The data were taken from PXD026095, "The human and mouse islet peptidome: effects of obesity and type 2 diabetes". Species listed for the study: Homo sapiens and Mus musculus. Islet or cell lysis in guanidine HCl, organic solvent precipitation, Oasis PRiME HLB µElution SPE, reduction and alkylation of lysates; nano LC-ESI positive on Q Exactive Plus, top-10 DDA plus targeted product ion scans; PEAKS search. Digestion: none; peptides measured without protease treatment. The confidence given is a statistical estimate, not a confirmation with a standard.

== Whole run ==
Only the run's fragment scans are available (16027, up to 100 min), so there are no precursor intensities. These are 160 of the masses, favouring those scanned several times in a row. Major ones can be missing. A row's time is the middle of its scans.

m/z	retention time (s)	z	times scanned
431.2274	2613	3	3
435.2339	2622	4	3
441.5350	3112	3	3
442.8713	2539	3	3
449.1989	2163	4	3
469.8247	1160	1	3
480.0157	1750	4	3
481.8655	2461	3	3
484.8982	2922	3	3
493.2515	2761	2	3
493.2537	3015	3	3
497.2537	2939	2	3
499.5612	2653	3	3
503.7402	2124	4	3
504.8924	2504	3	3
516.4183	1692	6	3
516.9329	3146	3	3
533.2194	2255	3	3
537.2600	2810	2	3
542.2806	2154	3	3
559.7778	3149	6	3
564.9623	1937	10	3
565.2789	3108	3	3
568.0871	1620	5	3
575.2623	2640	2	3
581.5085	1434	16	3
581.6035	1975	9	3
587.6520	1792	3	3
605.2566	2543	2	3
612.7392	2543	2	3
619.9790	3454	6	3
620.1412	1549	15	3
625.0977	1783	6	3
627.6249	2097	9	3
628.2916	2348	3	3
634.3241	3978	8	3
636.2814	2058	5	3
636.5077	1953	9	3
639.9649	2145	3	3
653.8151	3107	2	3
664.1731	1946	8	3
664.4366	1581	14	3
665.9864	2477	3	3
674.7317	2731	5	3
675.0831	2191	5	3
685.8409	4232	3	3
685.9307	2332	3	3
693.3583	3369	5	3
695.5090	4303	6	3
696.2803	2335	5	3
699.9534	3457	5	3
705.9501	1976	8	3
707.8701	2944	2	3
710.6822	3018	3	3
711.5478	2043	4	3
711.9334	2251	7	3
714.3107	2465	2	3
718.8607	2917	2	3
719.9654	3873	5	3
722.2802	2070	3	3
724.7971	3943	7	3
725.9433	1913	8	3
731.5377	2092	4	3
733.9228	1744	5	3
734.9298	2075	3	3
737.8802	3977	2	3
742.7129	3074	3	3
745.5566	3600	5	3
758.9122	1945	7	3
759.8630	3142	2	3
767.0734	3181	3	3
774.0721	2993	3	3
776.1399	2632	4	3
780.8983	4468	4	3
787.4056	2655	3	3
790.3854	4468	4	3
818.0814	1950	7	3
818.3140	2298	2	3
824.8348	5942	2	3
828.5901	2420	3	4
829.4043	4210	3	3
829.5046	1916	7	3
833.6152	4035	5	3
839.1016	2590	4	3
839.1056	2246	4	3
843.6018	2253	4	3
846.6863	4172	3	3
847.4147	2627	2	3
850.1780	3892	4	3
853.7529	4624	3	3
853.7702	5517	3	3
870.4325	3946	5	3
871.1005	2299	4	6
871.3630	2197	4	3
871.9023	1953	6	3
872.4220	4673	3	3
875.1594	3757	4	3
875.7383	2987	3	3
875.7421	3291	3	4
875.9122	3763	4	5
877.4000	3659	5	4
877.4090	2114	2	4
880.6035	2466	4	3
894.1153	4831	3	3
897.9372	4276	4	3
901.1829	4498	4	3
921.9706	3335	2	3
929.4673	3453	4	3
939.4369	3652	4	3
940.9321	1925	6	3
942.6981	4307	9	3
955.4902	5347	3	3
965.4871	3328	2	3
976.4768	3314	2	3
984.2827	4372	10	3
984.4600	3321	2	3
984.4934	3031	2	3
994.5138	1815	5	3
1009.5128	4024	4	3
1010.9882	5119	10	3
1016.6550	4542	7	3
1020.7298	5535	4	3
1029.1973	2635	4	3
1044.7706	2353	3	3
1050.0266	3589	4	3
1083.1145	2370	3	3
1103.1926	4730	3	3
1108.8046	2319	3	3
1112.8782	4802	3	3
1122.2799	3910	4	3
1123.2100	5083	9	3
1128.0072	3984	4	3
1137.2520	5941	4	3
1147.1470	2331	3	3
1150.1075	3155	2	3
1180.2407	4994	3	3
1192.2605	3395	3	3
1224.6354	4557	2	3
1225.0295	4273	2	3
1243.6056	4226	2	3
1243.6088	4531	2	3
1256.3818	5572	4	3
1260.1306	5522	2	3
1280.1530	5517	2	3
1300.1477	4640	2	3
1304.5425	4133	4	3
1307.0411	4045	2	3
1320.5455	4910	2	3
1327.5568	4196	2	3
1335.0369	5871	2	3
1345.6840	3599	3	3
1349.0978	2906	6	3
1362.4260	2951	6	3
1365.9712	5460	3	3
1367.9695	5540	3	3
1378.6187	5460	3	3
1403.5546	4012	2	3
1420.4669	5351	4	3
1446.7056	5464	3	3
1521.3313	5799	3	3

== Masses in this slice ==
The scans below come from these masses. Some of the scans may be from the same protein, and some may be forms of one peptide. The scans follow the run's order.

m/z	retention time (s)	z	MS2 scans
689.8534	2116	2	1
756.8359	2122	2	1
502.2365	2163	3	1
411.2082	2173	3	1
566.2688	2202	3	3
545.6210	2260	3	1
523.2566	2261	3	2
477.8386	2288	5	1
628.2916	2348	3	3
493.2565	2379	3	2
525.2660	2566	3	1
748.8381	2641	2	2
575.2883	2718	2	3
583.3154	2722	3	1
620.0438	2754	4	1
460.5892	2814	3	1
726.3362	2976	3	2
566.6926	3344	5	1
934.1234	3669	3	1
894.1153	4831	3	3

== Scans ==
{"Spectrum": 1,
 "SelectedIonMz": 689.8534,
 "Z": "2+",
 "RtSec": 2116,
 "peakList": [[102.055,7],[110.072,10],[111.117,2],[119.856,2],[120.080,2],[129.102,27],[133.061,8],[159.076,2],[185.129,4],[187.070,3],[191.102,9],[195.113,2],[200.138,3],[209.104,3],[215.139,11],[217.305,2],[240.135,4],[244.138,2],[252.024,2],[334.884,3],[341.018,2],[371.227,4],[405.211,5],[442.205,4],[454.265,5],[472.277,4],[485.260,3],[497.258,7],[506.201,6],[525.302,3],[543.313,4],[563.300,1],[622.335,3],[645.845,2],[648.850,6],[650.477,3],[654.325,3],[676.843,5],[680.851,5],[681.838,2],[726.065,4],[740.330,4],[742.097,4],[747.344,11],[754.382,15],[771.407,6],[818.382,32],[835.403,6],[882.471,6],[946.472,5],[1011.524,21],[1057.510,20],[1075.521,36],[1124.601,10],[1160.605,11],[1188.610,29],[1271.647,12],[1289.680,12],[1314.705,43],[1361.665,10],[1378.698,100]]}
Fragment matches: 191.10 -> y2, 244.14 -> b2, 506.20 -> b4, 747.34 -> b6, 818.38 -> b7, 946.47 -> b8, 1075.52 -> b9, 1188.61 -> b10, 543.31 -> y5-H2O, 442.21 -> b4-CH4SO, 754.38 -> b7-CH4SO, 1011.52 -> b9-CH4SO, 1057.51 -> b9-H2O, 1124.60 -> b10-CH4SO, 1271.65 -> b11-H2O, 1160.61 -> a10, 680.85 -> p-H2O^2+, 1378.70 -> p, 371.23 -> int. KEL, 472.28 -> int. KELT, 102.06 -> E immonium
Peptide call: SRM[+15.9949]DQLAKELTA
Reliability: near certain
Protein: Chromogranin-A (Chga, P26339, Mus musculus)

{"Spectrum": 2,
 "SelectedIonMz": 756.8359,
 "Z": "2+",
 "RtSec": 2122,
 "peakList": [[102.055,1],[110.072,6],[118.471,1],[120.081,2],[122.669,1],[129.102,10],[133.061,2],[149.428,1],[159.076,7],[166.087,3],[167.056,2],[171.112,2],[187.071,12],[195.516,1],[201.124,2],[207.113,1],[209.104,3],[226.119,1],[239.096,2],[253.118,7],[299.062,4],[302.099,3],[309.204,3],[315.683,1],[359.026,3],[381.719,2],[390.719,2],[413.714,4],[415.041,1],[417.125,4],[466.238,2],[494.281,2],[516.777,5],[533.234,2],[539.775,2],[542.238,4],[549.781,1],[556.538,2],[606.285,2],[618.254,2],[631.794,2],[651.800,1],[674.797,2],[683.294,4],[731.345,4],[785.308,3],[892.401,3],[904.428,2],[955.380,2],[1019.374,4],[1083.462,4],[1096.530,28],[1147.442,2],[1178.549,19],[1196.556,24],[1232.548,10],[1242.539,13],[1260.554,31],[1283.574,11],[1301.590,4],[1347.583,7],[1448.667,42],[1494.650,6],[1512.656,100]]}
Fragment matches: 166.09 -> y1, 253.12 -> y2, 606.29 -> y10^2+, 187.07 -> b2, 302.10 -> b3, 417.13 -> b4, 785.31 -> b7, 1019.37 -> b9, 1260.55 -> b11, 1347.58 -> b12, 539.78 -> y9-H2O^2+, 955.38 -> b9-CH4SO, 1196.56 -> b11-CH4SO, 1242.54 -> b11-H2O, 159.08 -> a2, 1512.66 -> p, 102.06 -> E immonium, 120.08 -> F immonium
Peptide call: GEDDPDRSM[+15.9949]KLSF
Reliability: near certain
Protein: Chromogranin-A (Chga, P26339, Mus musculus)

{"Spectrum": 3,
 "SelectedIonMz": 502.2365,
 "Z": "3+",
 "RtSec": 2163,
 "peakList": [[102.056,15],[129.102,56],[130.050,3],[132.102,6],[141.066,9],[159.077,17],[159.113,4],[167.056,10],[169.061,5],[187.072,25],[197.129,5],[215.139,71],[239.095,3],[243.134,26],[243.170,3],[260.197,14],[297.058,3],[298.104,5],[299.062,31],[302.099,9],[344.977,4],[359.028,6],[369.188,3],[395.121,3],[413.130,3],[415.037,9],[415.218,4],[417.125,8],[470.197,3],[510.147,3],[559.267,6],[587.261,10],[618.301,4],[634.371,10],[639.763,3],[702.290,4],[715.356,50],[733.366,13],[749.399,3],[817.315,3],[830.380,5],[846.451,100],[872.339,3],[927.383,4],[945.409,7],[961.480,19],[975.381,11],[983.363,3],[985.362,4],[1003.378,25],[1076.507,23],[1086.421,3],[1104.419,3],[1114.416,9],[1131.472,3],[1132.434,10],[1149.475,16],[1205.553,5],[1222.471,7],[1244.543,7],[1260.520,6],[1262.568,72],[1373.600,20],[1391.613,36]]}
Fragment matches: 132.10 -> y1, 260.20 -> y2, 634.37 -> y5, 749.40 -> y6, 846.45 -> y7, 961.48 -> y8, 1076.51 -> y9, 1205.55 -> y10, 1262.57 -> y11, 1391.61 -> y12, 243.13 -> b2, 1373.60 -> b12, 243.17 -> y2-NH3, 415.22 -> y7-NH3^2+, 215.14 -> a2, 159.08 -> int. EG-CO, 169.06 -> int. EG-H2O, 187.07 -> int. EG, 302.10 -> int. GED, 369.19 -> int. PDR, 417.13 -> int. GEDD, 587.26 -> int. PDRSM, 715.36 -> int. PDRSMK, 102.06 -> E immonium
Peptide call: LEGEDDPDRSMKL
Reliability: near certain
Protein: Chromogranin-A (Chga, P26339, Mus musculus)

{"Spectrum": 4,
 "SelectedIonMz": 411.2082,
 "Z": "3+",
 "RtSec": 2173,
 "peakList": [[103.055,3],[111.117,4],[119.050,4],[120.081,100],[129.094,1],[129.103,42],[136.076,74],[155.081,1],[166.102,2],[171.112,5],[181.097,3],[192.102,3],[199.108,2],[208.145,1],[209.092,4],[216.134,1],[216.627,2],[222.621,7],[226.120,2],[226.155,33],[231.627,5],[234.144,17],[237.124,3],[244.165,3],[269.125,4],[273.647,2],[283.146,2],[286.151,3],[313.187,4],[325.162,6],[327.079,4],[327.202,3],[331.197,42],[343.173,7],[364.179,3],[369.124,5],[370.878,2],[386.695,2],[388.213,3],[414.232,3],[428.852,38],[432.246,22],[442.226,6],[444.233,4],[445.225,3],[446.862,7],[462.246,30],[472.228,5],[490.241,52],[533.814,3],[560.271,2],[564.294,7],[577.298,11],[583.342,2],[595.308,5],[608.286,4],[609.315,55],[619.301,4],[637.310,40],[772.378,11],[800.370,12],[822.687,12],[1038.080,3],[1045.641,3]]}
Fragment matches: 234.14 -> y2, 331.20 -> y3, 166.10 -> y3^2+, 432.25 -> y4, 216.63 -> y4^2+, 595.31 -> y5, 445.23 -> y7^2+, 286.15 -> b2, 343.17 -> b3, 490.24 -> b4, 637.31 -> b5, 800.37 -> b6, 216.13 -> y2-H2O, 313.19 -> y3-H2O, 414.23 -> y4-H2O, 577.30 -> y5-H2O, 269.13 -> b2-NH3, 325.16 -> b3-H2O, 472.23 -> b4-H2O, 619.30 -> b5-H2O, 462.25 -> a4, 609.32 -> a5, 772.38 -> a6, 171.11 -> int. TP-CO, 181.10 -> int. TP-H2O, 199.11 -> int. TP, 226.16 -> int. PK, 327.20 -> int. TPK, 120.08 -> F immonium, 136.08 -> Y immonium
Peptide call: ERGFFYTPKS
Reliability: near certain
Protein: Insulin-1 (Ins1, P01325, Mus musculus)

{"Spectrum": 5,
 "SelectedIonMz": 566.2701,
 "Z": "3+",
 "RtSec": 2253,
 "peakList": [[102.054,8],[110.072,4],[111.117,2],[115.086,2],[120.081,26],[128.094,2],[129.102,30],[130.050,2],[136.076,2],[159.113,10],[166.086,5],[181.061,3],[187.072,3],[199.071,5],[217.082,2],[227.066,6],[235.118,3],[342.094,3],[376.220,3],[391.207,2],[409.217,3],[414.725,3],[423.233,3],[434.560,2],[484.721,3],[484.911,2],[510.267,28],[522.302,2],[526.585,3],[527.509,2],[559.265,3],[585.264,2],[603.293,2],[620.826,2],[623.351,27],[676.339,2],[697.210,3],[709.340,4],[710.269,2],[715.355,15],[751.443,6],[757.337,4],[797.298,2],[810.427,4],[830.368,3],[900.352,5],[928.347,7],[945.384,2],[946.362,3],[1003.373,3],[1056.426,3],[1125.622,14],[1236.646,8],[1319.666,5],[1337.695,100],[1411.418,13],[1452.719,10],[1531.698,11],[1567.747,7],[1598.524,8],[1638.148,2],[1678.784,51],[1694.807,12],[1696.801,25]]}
Fragment matches: 423.23 -> y3, 510.27 -> y4, 623.35 -> y5, 751.44 -> y6, 376.22 -> y6^2+, 1125.62 -> y9, 620.83 -> y10^2+, 1337.70 -> y11, 1452.72 -> y12, 484.91 -> y12^3+, 1567.75 -> y13, 946.36 -> b8, 1319.67 -> y11-H2O, 227.07 -> b2-H2O, 342.09 -> b3-H2O, 710.27 -> b6-H2O, 797.30 -> b7-H2O, 928.35 -> b8-H2O, 1056.43 -> b9-H2O, 585.26 -> b10-H2O^2+, 102.05 -> a1, 217.08 -> a2, 391.21 -> int. SFR, 715.36 -> int. PDRSMK, 120.08 -> F immonium
Peptide call: EDDPDRSMKLSFRT
Reliability: near certain
Protein: Chromogranin-A (Chga, P26339, Mus musculus)

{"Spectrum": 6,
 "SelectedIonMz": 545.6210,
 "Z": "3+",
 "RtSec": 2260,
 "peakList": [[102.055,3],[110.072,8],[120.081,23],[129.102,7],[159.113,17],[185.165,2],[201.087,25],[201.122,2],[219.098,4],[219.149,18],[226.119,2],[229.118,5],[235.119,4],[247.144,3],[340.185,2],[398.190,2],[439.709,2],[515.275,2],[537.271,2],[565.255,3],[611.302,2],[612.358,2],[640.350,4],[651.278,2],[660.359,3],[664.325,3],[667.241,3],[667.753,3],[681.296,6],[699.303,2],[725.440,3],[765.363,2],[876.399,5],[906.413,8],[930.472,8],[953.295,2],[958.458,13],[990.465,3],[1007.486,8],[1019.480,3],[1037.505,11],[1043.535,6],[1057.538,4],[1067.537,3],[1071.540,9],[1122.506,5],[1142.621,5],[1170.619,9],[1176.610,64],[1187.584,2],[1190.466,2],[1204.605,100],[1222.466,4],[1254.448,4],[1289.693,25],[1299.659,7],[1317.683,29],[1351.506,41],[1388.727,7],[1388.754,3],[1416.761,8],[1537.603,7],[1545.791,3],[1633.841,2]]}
Fragment matches: 219.10 -> y2, 1388.73 -> y12, 247.14 -> b2, 640.35 -> b5, 1067.54 -> b9, 1204.61 -> b10, 1317.68 -> b11, 1416.76 -> b12, 1545.79 -> b13, 201.09 -> y2-H2O, 1187.58 -> b10-NH3, 1299.66 -> b11-H2O, 219.15 -> a2, 612.36 -> a5, 1176.61 -> a10, 1289.69 -> a11, 1388.75 -> a12, 201.12 -> int. VE-CO, 229.12 -> int. VE, 235.12 -> int. PH, 102.06 -> E immonium, 110.07 -> H immonium, 120.08 -> F immonium
Peptide call: FVKQHLC[+57.0215]GPHLVEA
Reliability: near certain
Protein: Insulin-1 (Ins1, P01325, Mus musculus)

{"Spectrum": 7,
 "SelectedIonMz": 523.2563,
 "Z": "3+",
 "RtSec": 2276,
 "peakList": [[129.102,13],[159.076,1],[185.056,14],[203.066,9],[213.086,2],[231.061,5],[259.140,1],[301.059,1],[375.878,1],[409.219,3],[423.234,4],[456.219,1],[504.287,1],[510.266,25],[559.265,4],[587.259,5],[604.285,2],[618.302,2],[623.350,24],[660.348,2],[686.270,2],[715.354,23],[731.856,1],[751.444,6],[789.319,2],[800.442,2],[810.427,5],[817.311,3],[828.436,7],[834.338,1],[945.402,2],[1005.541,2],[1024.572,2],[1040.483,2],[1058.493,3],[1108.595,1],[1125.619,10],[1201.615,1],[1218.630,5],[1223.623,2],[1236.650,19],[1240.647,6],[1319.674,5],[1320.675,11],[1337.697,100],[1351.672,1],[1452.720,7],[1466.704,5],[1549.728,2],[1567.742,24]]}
Against scan 5, the neutral mass is about 129.04 Da lighter. Shared peaks include scan 5's y3, y4, y5, y6, y9, y11 and y12. Shifted by that mass: that scan's b8 to 817.31 (b7 here).
Fragment matches: 423.23 -> y3, 510.27 -> y4, 623.35 -> y5, 751.44 -> y6, 1125.62 -> y9, 1240.65 -> y10, 1337.70 -> y11, 1452.72 -> y12, 231.06 -> b2, 686.27 -> b6, 817.31 -> b7, 945.40 -> b8, 1058.49 -> b9, 259.14 -> y2-NH3, 1108.60 -> y9-NH3, 1223.62 -> y10-NH3, 1319.67 -> y11-H2O, 1320.68 -> y11-NH3, 660.35 -> y11-H2O^2+, 1040.48 -> b9-H2O, 203.07 -> a2, 789.32 -> a7, 1567.74 -> p, 213.09 -> int. DP, 456.22 -> int. PDRS, 587.26 -> int. PDRSM, 715.35 -> int. PDRSMK
Peptide call: DDPDRSMKLSFRT
Reliability: near certain
Protein: Chromogranin-A (Chga, P26339, Mus musculus)

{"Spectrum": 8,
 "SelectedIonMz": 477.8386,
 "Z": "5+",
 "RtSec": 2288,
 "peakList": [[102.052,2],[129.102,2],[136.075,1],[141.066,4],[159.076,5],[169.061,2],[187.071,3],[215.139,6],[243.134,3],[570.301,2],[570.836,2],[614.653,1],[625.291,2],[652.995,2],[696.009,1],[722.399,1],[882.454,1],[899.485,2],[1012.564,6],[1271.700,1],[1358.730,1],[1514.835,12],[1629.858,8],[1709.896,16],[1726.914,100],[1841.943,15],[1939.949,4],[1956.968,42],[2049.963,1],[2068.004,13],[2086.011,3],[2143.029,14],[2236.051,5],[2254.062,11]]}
Compared with scan 3, this peptide measures about 880.47 Da heavier. The peaks in common include that scan's b2. Moved by the same mass: scan 3's y1 to 1012.56 (y8 here), y5 to 1514.84 (y12 here), y6 to 1629.86 (y13 here), y7 to 1726.91 (y14 here), y8 to 1841.94 (y15 here).
Fragment matches: 899.49 -> y7, 1012.56 -> y8, 570.84 -> y9^2+, 1271.70 -> y10, 1358.73 -> y11, 1514.84 -> y12, 1629.86 -> y13, 1726.91 -> y14, 1841.94 -> y15, 614.65 -> y15^3+, 1956.97 -> y16, 653.00 -> y16^3+, 2086.01 -> y17, 696.01 -> y17^3+, 2143.03 -> y18, 243.13 -> b2, 882.45 -> y7-NH3, 1709.90 -> y14-NH3, 1939.95 -> y16-NH3, 2068.00 -> y17-H2O, 2254.06 -> y19-H2O, 215.14 -> a2, 159.08 -> int. EG-CO, 169.06 -> int. EG-H2O, 187.07 -> int. EG, 136.08 -> Y immonium
Peptide call: LEGEDDPDRSMKLSFRTRAY-[-0.9840]
Reliability: near certain
Protein: Chromogranin-A (Chga, P26339, Mus musculus)

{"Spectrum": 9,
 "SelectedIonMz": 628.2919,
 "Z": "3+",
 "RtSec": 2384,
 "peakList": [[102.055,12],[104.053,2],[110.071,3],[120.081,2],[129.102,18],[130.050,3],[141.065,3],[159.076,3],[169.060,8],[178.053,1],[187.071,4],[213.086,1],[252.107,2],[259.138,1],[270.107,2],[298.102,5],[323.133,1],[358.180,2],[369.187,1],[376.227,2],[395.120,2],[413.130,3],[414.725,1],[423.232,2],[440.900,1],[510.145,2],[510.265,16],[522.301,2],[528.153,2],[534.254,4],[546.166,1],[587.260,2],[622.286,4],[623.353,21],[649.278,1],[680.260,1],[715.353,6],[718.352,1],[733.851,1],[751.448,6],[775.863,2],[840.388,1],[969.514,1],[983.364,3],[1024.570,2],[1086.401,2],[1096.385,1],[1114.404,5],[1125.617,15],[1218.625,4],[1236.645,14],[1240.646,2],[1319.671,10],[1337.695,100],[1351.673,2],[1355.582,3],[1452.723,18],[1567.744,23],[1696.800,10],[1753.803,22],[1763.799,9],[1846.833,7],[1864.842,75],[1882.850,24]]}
Relative to scan 5, this peptide measures about 186.07 Da heavier. Shared peaks include that scan's y4, y5, y6, y6^2+, y9, y11, y12 and y13.
Fragment matches: 423.23 -> y3, 510.27 -> y4, 623.35 -> y5, 751.45 -> y6, 376.23 -> y6^2+, 969.51 -> y8, 1125.62 -> y9, 1240.65 -> y10, 1337.70 -> y11, 1452.72 -> y12, 1567.74 -> y13, 1696.80 -> y14, 1753.80 -> y15, 187.07 -> b2, 546.17 -> b5, 1763.80 -> b15, 259.14 -> y2-NH3, 1319.67 -> y11-H2O, 718.35 -> y12-NH3^2+, 775.86 -> y13-NH3^2+, 840.39 -> y14-NH3^2+, 169.06 -> b2-H2O, 298.10 -> b3-H2O, 413.13 -> b4-H2O, 528.15 -> b5-H2O, 983.36 -> b9-H2O, 1114.40 -> b10-H2O, 1355.58 -> b12-H2O, 102.06 -> a1, 159.08 -> a2, 622.29 -> p-H2O^3+, 1882.85 -> p, 213.09 -> int. DP, 369.19 -> int. PDR, 587.26 -> int. PDRSM, 715.35 -> int. PDRSMK, 104.05 -> M immonium, 120.08 -> F immonium
Peptide call: EGEDDPDRSMKLSFRT
Reliability: near certain
Protein: Chromogranin-A (Chga, P26339, Mus musculus)

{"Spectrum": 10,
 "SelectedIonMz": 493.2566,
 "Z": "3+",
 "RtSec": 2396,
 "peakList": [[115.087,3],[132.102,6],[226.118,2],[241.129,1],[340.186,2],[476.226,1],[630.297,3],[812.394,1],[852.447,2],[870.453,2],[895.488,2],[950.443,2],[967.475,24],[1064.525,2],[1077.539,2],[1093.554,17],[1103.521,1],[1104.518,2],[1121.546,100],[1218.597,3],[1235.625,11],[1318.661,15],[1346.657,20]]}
Fragment matches: 132.10 -> y1, 852.45 -> b7, 967.48 -> b8, 1064.53 -> b9, 1121.55 -> b10, 1218.60 -> b11, 1346.66 -> b12, 340.19 -> y3-NH3, 241.13 -> b2-NH3, 950.44 -> b8-NH3, 1104.52 -> b10-NH3, 1093.55 -> a10, 1318.66 -> a12, 226.12 -> int. PQ, 476.23 -> int. GFRD
Peptide call: TRAYGFRDPGPQL
Reliability: near certain
Protein: Chromogranin-A (Chga, P26339, Mus musculus)

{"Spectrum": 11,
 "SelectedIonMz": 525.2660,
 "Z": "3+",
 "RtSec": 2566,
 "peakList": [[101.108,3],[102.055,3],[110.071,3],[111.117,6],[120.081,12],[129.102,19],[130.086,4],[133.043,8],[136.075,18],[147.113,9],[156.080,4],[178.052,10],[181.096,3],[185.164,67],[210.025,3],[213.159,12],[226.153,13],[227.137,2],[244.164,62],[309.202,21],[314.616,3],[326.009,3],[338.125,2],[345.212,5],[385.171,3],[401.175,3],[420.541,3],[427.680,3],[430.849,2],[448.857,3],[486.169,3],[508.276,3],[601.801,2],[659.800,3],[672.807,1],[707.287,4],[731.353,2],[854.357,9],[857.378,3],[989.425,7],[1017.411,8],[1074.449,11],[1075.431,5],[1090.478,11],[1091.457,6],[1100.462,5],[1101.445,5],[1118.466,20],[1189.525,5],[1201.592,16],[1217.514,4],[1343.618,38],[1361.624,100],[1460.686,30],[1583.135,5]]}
Fragment matches: 147.11 -> y1, 244.16 -> y2, 345.21 -> y3, 508.28 -> y4, 1201.59 -> y10, 1361.62 -> y11, 1460.69 -> y12, 213.16 -> b2, 129.10 -> y1-H2O, 130.09 -> y1-NH3, 226.15 -> y2-H2O, 227.14 -> y2-NH3, 1343.62 -> y11-H2O, 672.81 -> y11-NH3^2+, 185.16 -> a2, 101.11 -> K immonium, 102.06 -> E immonium, 120.08 -> F immonium, 133.04 -> C(cam) immonium, 136.08 -> Y immonium
Peptide call: LVC[+57.0215]GERGFFYTPK
Reliability: near certain
Protein: Insulin-1 (Ins1, P01325, Mus musculus) (or a close relative)

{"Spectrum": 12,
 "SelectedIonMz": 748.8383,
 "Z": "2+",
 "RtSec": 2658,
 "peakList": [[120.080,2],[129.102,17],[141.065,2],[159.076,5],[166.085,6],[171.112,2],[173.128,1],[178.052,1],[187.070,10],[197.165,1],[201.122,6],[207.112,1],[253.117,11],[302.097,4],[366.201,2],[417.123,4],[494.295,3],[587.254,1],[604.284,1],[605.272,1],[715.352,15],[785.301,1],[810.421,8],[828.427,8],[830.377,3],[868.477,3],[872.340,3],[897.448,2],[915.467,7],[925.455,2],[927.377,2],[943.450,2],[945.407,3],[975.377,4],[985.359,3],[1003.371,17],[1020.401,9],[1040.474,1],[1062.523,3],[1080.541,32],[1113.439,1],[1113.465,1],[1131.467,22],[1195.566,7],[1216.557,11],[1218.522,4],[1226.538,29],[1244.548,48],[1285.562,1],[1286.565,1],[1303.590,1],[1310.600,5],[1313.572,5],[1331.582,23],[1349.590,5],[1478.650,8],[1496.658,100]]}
Compared with scan 2, the neutral mass is about 16.00 Da lighter. The peaks in common include that scan's b2, b3, b4, b7, y1 and y2. Shifted by that mass: that scan's b9 to 1003.37, b11 to 1244.55, b12 to 1331.58.
Fragment matches: 166.09 -> y1, 253.12 -> y2, 366.20 -> y3, 494.30 -> y4, 1080.54 -> y9, 1195.57 -> y10, 1310.60 -> y11, 187.07 -> b2, 302.10 -> b3, 417.12 -> b4, 785.30 -> b7, 872.34 -> b8, 1003.37 -> b9, 1131.47 -> b10, 1244.55 -> b11, 1331.58 -> b12, 985.36 -> b9-H2O, 1113.47 -> b10-H2O, 1226.54 -> b11-H2O, 1313.57 -> b12-H2O, 159.08 -> a2, 975.38 -> a9, 1216.56 -> a11, 1303.59 -> a12, 1496.66 -> p, 173.13 -> int. LS-CO, 201.12 -> int. LS, 587.25 -> int. PDRSM, 715.35 -> int. PDRSMK, 120.08 -> F immonium
Peptide call: GEDDPDRSMKLSF
Reliability: near certain
Protein: Chromogranin-A (Chga, P26339, Mus musculus)

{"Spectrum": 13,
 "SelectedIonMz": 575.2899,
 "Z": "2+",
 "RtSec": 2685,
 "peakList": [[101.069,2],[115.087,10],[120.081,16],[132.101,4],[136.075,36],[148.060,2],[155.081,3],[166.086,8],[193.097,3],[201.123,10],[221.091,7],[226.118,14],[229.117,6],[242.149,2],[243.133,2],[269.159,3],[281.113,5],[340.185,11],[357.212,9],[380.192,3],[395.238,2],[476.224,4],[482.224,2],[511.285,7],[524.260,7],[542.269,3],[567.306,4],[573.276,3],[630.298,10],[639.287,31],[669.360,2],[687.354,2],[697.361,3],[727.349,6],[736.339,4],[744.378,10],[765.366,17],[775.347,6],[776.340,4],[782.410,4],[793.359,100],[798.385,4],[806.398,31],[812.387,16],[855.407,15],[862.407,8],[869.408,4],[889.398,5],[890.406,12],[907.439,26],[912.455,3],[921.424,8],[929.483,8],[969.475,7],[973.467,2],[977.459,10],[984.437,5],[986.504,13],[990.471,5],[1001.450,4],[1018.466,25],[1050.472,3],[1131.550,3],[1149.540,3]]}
Against scan 10, the neutral mass is about 328.18 Da lighter. Recurring here: scan 10's y1. Shifted by that mass: that scan's b7 to 524.26 (b4 here), b8 to 639.29 (b5 here), b9 to 736.34 (b6 here), b10 to 793.36 (b7 here), b11 to 890.41 (b8 here).
Fragment matches: 132.10 -> y1, 357.21 -> y3, 511.29 -> y5, 782.41 -> y7, 929.48 -> y8, 986.50 -> y9, 221.09 -> b2, 524.26 -> b4, 639.29 -> b5, 736.34 -> b6, 793.36 -> b7, 890.41 -> b8, 1018.47 -> b9, 242.15 -> y2-H2O, 243.13 -> y2-NH3, 340.19 -> y3-NH3, 912.46 -> y8-NH3, 969.48 -> y9-NH3, 775.35 -> b7-H2O, 776.34 -> b7-NH3, 1001.45 -> b9-NH3, 193.10 -> a2, 765.37 -> a7, 990.47 -> a9, 155.08 -> int. PG, 226.12 -> int. PQ, 380.19 -> int. PGPQ, 476.22 -> int. GFRD, 101.07 -> Q immonium, 120.08 -> F immonium, 136.08 -> Y immonium
Peptide call: YGFRDPGPQL
Reliability: near certain
Protein: Chromogranin-A (Chga, P26339, Mus musculus)

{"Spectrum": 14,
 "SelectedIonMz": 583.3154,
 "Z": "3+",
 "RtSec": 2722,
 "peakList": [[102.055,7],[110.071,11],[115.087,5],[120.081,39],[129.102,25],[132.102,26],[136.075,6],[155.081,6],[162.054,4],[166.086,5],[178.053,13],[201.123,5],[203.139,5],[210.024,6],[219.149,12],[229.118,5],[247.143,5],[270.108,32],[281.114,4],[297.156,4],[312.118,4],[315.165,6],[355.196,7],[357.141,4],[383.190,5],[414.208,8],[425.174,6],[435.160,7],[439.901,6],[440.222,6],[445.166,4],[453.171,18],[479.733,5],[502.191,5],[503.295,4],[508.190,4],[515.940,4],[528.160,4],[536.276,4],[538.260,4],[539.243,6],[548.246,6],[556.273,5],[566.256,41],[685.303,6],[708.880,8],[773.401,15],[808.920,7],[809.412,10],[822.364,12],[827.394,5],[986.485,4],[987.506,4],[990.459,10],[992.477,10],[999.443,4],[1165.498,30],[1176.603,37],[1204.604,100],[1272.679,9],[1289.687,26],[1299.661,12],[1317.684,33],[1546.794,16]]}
Relative to scan 6, the neutral mass is about 113.08 Da heavier. Recurring here: that scan's b2, b10 and b11.
Fragment matches: 132.10 -> y1, 203.14 -> y2, 247.14 -> b2, 503.30 -> b4, 1204.60 -> b10, 1317.68 -> b11, 708.88 -> b12^2+, 773.40 -> b13^2+, 808.92 -> b14^2+, 1299.66 -> b11-H2O, 219.15 -> a2, 1176.60 -> a10, 1289.69 -> a11, 102.06 -> E immonium, 110.07 -> H immonium, 120.08 -> F immonium
Peptide call: FVKQHLC[+57.0215]GPHLVEAL
Reliability: near certain
Protein: Insulin-1 (Ins1, P01325, Mus musculus)

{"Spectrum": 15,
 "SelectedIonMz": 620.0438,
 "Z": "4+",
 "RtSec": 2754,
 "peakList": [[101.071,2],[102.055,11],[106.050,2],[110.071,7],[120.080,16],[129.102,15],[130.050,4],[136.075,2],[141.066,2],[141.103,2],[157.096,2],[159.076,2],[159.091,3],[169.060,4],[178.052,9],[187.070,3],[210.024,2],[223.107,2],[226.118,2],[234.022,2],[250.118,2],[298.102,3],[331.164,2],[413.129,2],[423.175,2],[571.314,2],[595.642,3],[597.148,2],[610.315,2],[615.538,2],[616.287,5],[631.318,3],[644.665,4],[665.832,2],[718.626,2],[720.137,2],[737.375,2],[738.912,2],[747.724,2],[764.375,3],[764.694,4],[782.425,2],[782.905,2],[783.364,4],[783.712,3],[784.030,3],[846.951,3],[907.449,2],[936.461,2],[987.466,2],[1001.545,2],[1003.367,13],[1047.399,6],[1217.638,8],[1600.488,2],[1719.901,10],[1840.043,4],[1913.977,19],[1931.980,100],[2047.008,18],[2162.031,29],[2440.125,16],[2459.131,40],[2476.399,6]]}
Compared with scan 9, this peptide measures about 594.29 Da heavier. Shared peaks include that scan's b2. Moved by the same mass: scan 9's y5 to 1217.64 (y10 here), y9 to 1719.90 (y14 here), y11 to 1931.98 (y16 here), y12 to 2047.01 (y17 here), y13 to 2162.03 (y18 here).
Fragment matches: 223.11 -> y2, 1217.64 -> y10, 1719.90 -> y14, 1931.98 -> y16, 644.67 -> y16^3+, 2047.01 -> y17, 2162.03 -> y18, 783.36 -> y20^3+, 187.07 -> b2, 1913.98 -> y16-H2O, 169.06 -> b2-H2O, 298.10 -> b3-H2O, 413.13 -> b4-H2O, 102.06 -> a1, 159.08 -> a2, 615.54 -> p-H2O^4+, 120.08 -> F immonium, 136.08 -> Y immonium
Peptide call: EGEDDPDRSMKLSFRTRAYGF
Reliability: very likely
Protein: Chromogranin-A (Chga, P26339, Mus musculus)

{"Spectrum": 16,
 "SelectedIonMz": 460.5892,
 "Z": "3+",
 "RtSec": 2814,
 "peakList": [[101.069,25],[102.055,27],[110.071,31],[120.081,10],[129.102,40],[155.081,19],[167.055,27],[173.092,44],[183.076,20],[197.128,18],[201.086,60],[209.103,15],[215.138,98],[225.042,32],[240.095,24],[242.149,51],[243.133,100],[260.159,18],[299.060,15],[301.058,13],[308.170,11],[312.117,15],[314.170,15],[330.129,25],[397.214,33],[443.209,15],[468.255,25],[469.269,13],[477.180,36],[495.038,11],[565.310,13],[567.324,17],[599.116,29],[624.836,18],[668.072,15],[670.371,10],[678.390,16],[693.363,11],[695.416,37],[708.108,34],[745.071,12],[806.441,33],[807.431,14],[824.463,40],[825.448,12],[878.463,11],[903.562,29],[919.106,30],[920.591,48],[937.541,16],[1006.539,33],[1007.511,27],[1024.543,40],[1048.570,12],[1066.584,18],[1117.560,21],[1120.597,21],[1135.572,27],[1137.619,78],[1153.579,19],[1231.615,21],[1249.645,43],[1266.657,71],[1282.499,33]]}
Fragment matches: 260.16 -> y2, 397.21 -> y3, 468.26 -> y4, 567.32 -> y5, 695.42 -> y6, 824.46 -> y7, 937.54 -> y8, 469.27 -> y8^2+, 1066.58 -> y9, 1137.62 -> y10, 1266.66 -> y11, 243.13 -> b2, 314.17 -> b3, 443.21 -> b4, 1120.60 -> b10, 624.84 -> b11^2+, 242.15 -> y2-H2O, 678.39 -> y6-NH3, 806.44 -> y7-H2O, 807.43 -> y7-NH3, 1048.57 -> y9-H2O, 1249.65 -> y11-NH3, 1231.62 -> b11-NH3, 215.14 -> a2, 173.09 -> int. EA-CO, 183.08 -> int. EA-H2O, 201.09 -> int. EA, 209.10 -> int. AH, 308.17 -> int. VAH, 312.12 -> int. EAE-H2O, 330.13 -> int. EAE, 101.07 -> Q immonium, 102.06 -> E immonium, 110.07 -> H immonium
Peptide call: IEAELEKVAHQL
Reliability: near certain
Protein: Chromogranin-A (Chga, P26339, Mus musculus)

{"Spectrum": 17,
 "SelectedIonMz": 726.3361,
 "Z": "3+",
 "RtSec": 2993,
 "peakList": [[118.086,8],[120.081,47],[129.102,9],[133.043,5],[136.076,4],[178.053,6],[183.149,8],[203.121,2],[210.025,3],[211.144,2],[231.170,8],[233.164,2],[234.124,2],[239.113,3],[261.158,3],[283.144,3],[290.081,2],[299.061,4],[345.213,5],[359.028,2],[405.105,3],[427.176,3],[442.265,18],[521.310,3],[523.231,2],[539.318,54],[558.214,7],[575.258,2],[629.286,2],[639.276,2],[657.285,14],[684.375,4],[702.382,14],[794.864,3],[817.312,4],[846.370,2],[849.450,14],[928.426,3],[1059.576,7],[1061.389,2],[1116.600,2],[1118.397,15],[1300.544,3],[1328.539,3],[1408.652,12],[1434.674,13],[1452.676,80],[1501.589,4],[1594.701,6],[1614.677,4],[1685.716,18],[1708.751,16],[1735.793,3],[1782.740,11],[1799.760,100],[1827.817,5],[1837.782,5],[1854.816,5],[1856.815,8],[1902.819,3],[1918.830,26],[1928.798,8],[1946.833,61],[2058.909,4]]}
Fragment matches: 345.21 -> y3, 442.27 -> y4, 539.32 -> y5, 702.38 -> y6, 849.45 -> y7, 1059.58 -> y9, 1116.60 -> y10, 239.11 -> b2, 427.18 -> b4, 558.21 -> b5, 657.29 -> b6, 817.31 -> b7, 1061.39 -> b9, 1118.40 -> b10, 1328.54 -> b12, 129.10 -> y1-H2O, 521.31 -> y5-H2O, 261.16 -> y5-H2O^2+, 684.38 -> y6-H2O, 2058.91 -> y18-NH3, 639.28 -> b6-H2O, 629.29 -> a6, 1300.54 -> a12, 405.11 -> int. C[+57.0215]ED, 120.08 -> F immonium, 133.04 -> C(cam) immonium, 136.08 -> Y immonium
Peptide call: THGMMVC[+57.0215]EDGPIFYPPPTK
Reliability: near certain
Protein: Ribonuclease T2-B (Rnaset2b, C0HKG6, Mus musculus)

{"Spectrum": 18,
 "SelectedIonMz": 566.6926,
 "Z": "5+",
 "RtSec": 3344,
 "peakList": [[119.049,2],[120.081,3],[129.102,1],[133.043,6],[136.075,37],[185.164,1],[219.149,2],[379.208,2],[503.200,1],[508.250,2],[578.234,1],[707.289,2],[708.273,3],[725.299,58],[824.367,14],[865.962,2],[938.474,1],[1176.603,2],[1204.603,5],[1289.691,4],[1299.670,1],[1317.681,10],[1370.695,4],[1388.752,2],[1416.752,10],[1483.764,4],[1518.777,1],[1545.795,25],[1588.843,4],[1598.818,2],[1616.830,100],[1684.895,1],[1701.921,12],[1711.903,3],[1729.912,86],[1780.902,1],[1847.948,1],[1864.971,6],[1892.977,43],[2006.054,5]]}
Against scan 6, this peptide measures about 1194.59 Da heavier. Recurring here: that scan's b10, b11, b12 and b13.
Fragment matches: 379.21 -> y3, 508.25 -> y4, 725.30 -> y6, 824.37 -> y7, 1204.60 -> b10, 1317.68 -> b11, 1416.75 -> b12, 1545.80 -> b13, 1616.83 -> b14, 1729.91 -> b15, 1892.98 -> b16, 2006.05 -> b17, 707.29 -> y6-H2O, 708.27 -> y6-NH3, 1299.67 -> b11-H2O, 1598.82 -> b14-H2O, 1711.90 -> b15-H2O, 938.47 -> b16-NH3^2+, 219.15 -> a2, 1176.60 -> a10, 1289.69 -> a11, 1388.75 -> a12, 1588.84 -> a14, 1701.92 -> a15, 1864.97 -> a16, 503.20 -> int. C[+57.0215]GER, 120.08 -> F immonium, 133.04 -> C(cam) immonium, 136.08 -> Y immonium
Peptide call: FVKQHLC[+57.0215]GPHLVEALYLVC[+57.0215]GERGF
Reliability: very likely
Protein: Insulin-1 (Ins1, P01325, Mus musculus)

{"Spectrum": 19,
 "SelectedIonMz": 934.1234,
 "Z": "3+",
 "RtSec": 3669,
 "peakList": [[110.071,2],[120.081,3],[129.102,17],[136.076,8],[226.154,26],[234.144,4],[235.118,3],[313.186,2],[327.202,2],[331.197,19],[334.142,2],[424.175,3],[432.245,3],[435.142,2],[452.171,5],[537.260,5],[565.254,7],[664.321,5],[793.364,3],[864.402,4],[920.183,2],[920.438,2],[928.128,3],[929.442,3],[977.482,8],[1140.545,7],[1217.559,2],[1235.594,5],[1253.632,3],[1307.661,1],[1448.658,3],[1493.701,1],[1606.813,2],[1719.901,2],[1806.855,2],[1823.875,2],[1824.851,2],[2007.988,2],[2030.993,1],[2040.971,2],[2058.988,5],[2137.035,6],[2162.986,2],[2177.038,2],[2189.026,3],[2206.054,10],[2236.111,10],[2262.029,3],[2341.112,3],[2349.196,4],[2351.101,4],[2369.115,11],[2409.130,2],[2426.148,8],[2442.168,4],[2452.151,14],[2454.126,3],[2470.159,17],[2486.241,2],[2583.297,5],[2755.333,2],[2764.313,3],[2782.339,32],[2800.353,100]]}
Relative to scan 4, this peptide measures about 1568.75 Da heavier. The peaks in common include scan 4's y2, y3 and y4. Moved by the same mass: that scan's b4 to 2058.99 (b18 here), b5 to 2206.05 (b19 here), b6 to 2369.12 (b20 here).
Fragment matches: 234.14 -> y2, 331.20 -> y3, 432.25 -> y4, 1448.66 -> y12, 1823.88 -> y15, 2007.99 -> y17, 2137.04 -> y18, 2236.11 -> y19, 2349.20 -> y20, 2486.24 -> y21, 2583.30 -> y22, 452.17 -> b4, 565.25 -> b5, 664.32 -> b6, 793.36 -> b7, 864.40 -> b8, 977.48 -> b9, 1140.55 -> b10, 1253.63 -> b11, 2058.99 -> b18, 2206.05 -> b19, 2369.12 -> b20, 2470.16 -> b21, 1235.59 -> b21^2+, 313.19 -> y3-H2O, 929.44 -> y8-NH3, 1806.86 -> y15-NH3, 2040.97 -> b18-H2O, 2189.03 -> b19-NH3, 2351.10 -> b20-H2O, 2452.15 -> b21-H2O, 424.18 -> a4, 537.26 -> a5, 2030.99 -> a18, 2341.11 -> a20, 2442.17 -> a21, 928.13 -> p-H2O^3+, 2800.35 -> p, 226.15 -> int. PK, 235.12 -> int. PH, 327.20 -> int. TPK, 110.07 -> H immonium, 120.08 -> F immonium, 136.08 -> Y immonium
Peptide call: C[+57.0215]GPHLVEALYLVC[+57.0215]GERGFFYTPKS
Reliability: near certain
Protein: Insulin-1 (Ins1, P01325, Mus musculus)

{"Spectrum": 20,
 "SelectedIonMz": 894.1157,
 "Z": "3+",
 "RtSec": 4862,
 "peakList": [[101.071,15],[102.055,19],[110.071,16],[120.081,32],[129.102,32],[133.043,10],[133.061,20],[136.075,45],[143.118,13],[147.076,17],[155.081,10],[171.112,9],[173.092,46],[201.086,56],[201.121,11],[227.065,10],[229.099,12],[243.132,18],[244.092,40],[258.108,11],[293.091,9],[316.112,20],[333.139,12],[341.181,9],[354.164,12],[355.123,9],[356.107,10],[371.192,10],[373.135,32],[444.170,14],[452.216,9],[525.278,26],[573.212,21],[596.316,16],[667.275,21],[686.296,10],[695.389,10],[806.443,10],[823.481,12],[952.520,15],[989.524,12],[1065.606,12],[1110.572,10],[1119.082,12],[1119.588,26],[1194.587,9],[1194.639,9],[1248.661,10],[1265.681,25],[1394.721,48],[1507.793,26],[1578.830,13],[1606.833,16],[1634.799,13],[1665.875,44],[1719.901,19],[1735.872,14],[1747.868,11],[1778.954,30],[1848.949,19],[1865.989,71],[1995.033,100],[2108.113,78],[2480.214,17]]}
Fragment matches: 147.08 -> y1, 525.28 -> y4, 596.32 -> y5, 695.39 -> y6, 823.48 -> y7, 952.52 -> y8, 1065.61 -> y9, 1194.64 -> y10, 1265.68 -> y11, 1394.72 -> y12, 1507.79 -> y13, 1578.83 -> y14, 1665.88 -> y15, 1778.95 -> y16, 1865.99 -> y17, 1995.03 -> y18, 2108.11 -> y19, 1119.08 -> y20^2+, 2480.21 -> y22, 201.09 -> b2, 316.11 -> b3, 444.17 -> b4, 573.21 -> b5, 686.30 -> b6, 243.13 -> y2-NH3, 371.19 -> y3-NH3, 806.44 -> y7-NH3, 1248.66 -> y11-NH3, 1848.95 -> y17-NH3, 1110.57 -> y20-NH3^2+, 173.09 -> a2, 143.12 -> int. VA-CO, 171.11 -> int. VA, 201.12 -> int. SL, 244.09 -> int. DQ, 258.11 -> int. QE, 355.12 -> int. EDQ-H2O, 373.14 -> int. EDQ, 101.07 -> Q immonium, 102.06 -> E immonium, 110.07 -> H immonium, 1119.59 -> y20^2+ M+1
Peptide call: AEDQELESLSAIEAELEKVAHQLQ
Reliability: near certain
Protein: Chromogranin-A (Chga, P26339, Mus musculus)

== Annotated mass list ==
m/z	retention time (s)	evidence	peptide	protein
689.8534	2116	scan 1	SRM[+15.9949]DQLAKELTA	Chga
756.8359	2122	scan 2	GEDDPDRSM[+15.9949]KLSF	Chga
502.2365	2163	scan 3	LEGEDDPDRSMKL	Chga
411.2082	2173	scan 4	ERGFFYTPKS	Ins1
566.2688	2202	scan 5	EDDPDRSMKLSFRT	Chga
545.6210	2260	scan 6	FVKQHLC[+57.0215]GPHLVEA	Ins1
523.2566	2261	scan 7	DDPDRSMKLSFRT	Chga
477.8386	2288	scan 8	LEGEDDPDRSMKLSFRTRAY-[-0.9840]	Chga
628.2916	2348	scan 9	EGEDDPDRSMKLSFRT	Chga
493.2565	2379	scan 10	TRAYGFRDPGPQL	Chga
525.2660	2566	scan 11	LVC[+57.0215]GERGFFYTPK	Ins1 (or a close relative)
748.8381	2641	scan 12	GEDDPDRSMKLSF	Chga
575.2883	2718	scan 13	YGFRDPGPQL	Chga
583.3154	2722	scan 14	FVKQHLC[+57.0215]GPHLVEAL	Ins1
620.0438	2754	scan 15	EGEDDPDRSMKLSFRTRAYGF	Chga
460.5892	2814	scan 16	IEAELEKVAHQL	Chga
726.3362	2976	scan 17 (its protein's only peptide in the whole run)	THGMMVC[+57.0215]EDGPIFYPPPTK	Rnaset2b (rests on one peptide)
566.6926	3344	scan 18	FVKQHLC[+57.0215]GPHLVEALYLVC[+57.0215]GERGF	Ins1
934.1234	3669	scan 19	C[+57.0215]GPHLVEALYLVC[+57.0215]GERGFFYTPKS	Ins1
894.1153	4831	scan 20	AEDQELESLSAIEAELEKVAHQLQ	Chga

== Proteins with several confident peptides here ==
- Scans 1, 2, 3, 5, 7, 8, 9, 10, 12, 13, 15, 16 and 20: 12 peptides of Chromogranin-A (Chga, P26339, Mus musculus). These scans cover residues 359-370, 374-402 and 435-458 of its 463 residues.
- Scans 4, 6, 11, 14, 18 and 19: 6 peptides of Insulin-1 (Ins1, P01325, Mus musculus). These scans cover residues 25-54 of its 108 residues. 1 of the peptides could also come from a close relative.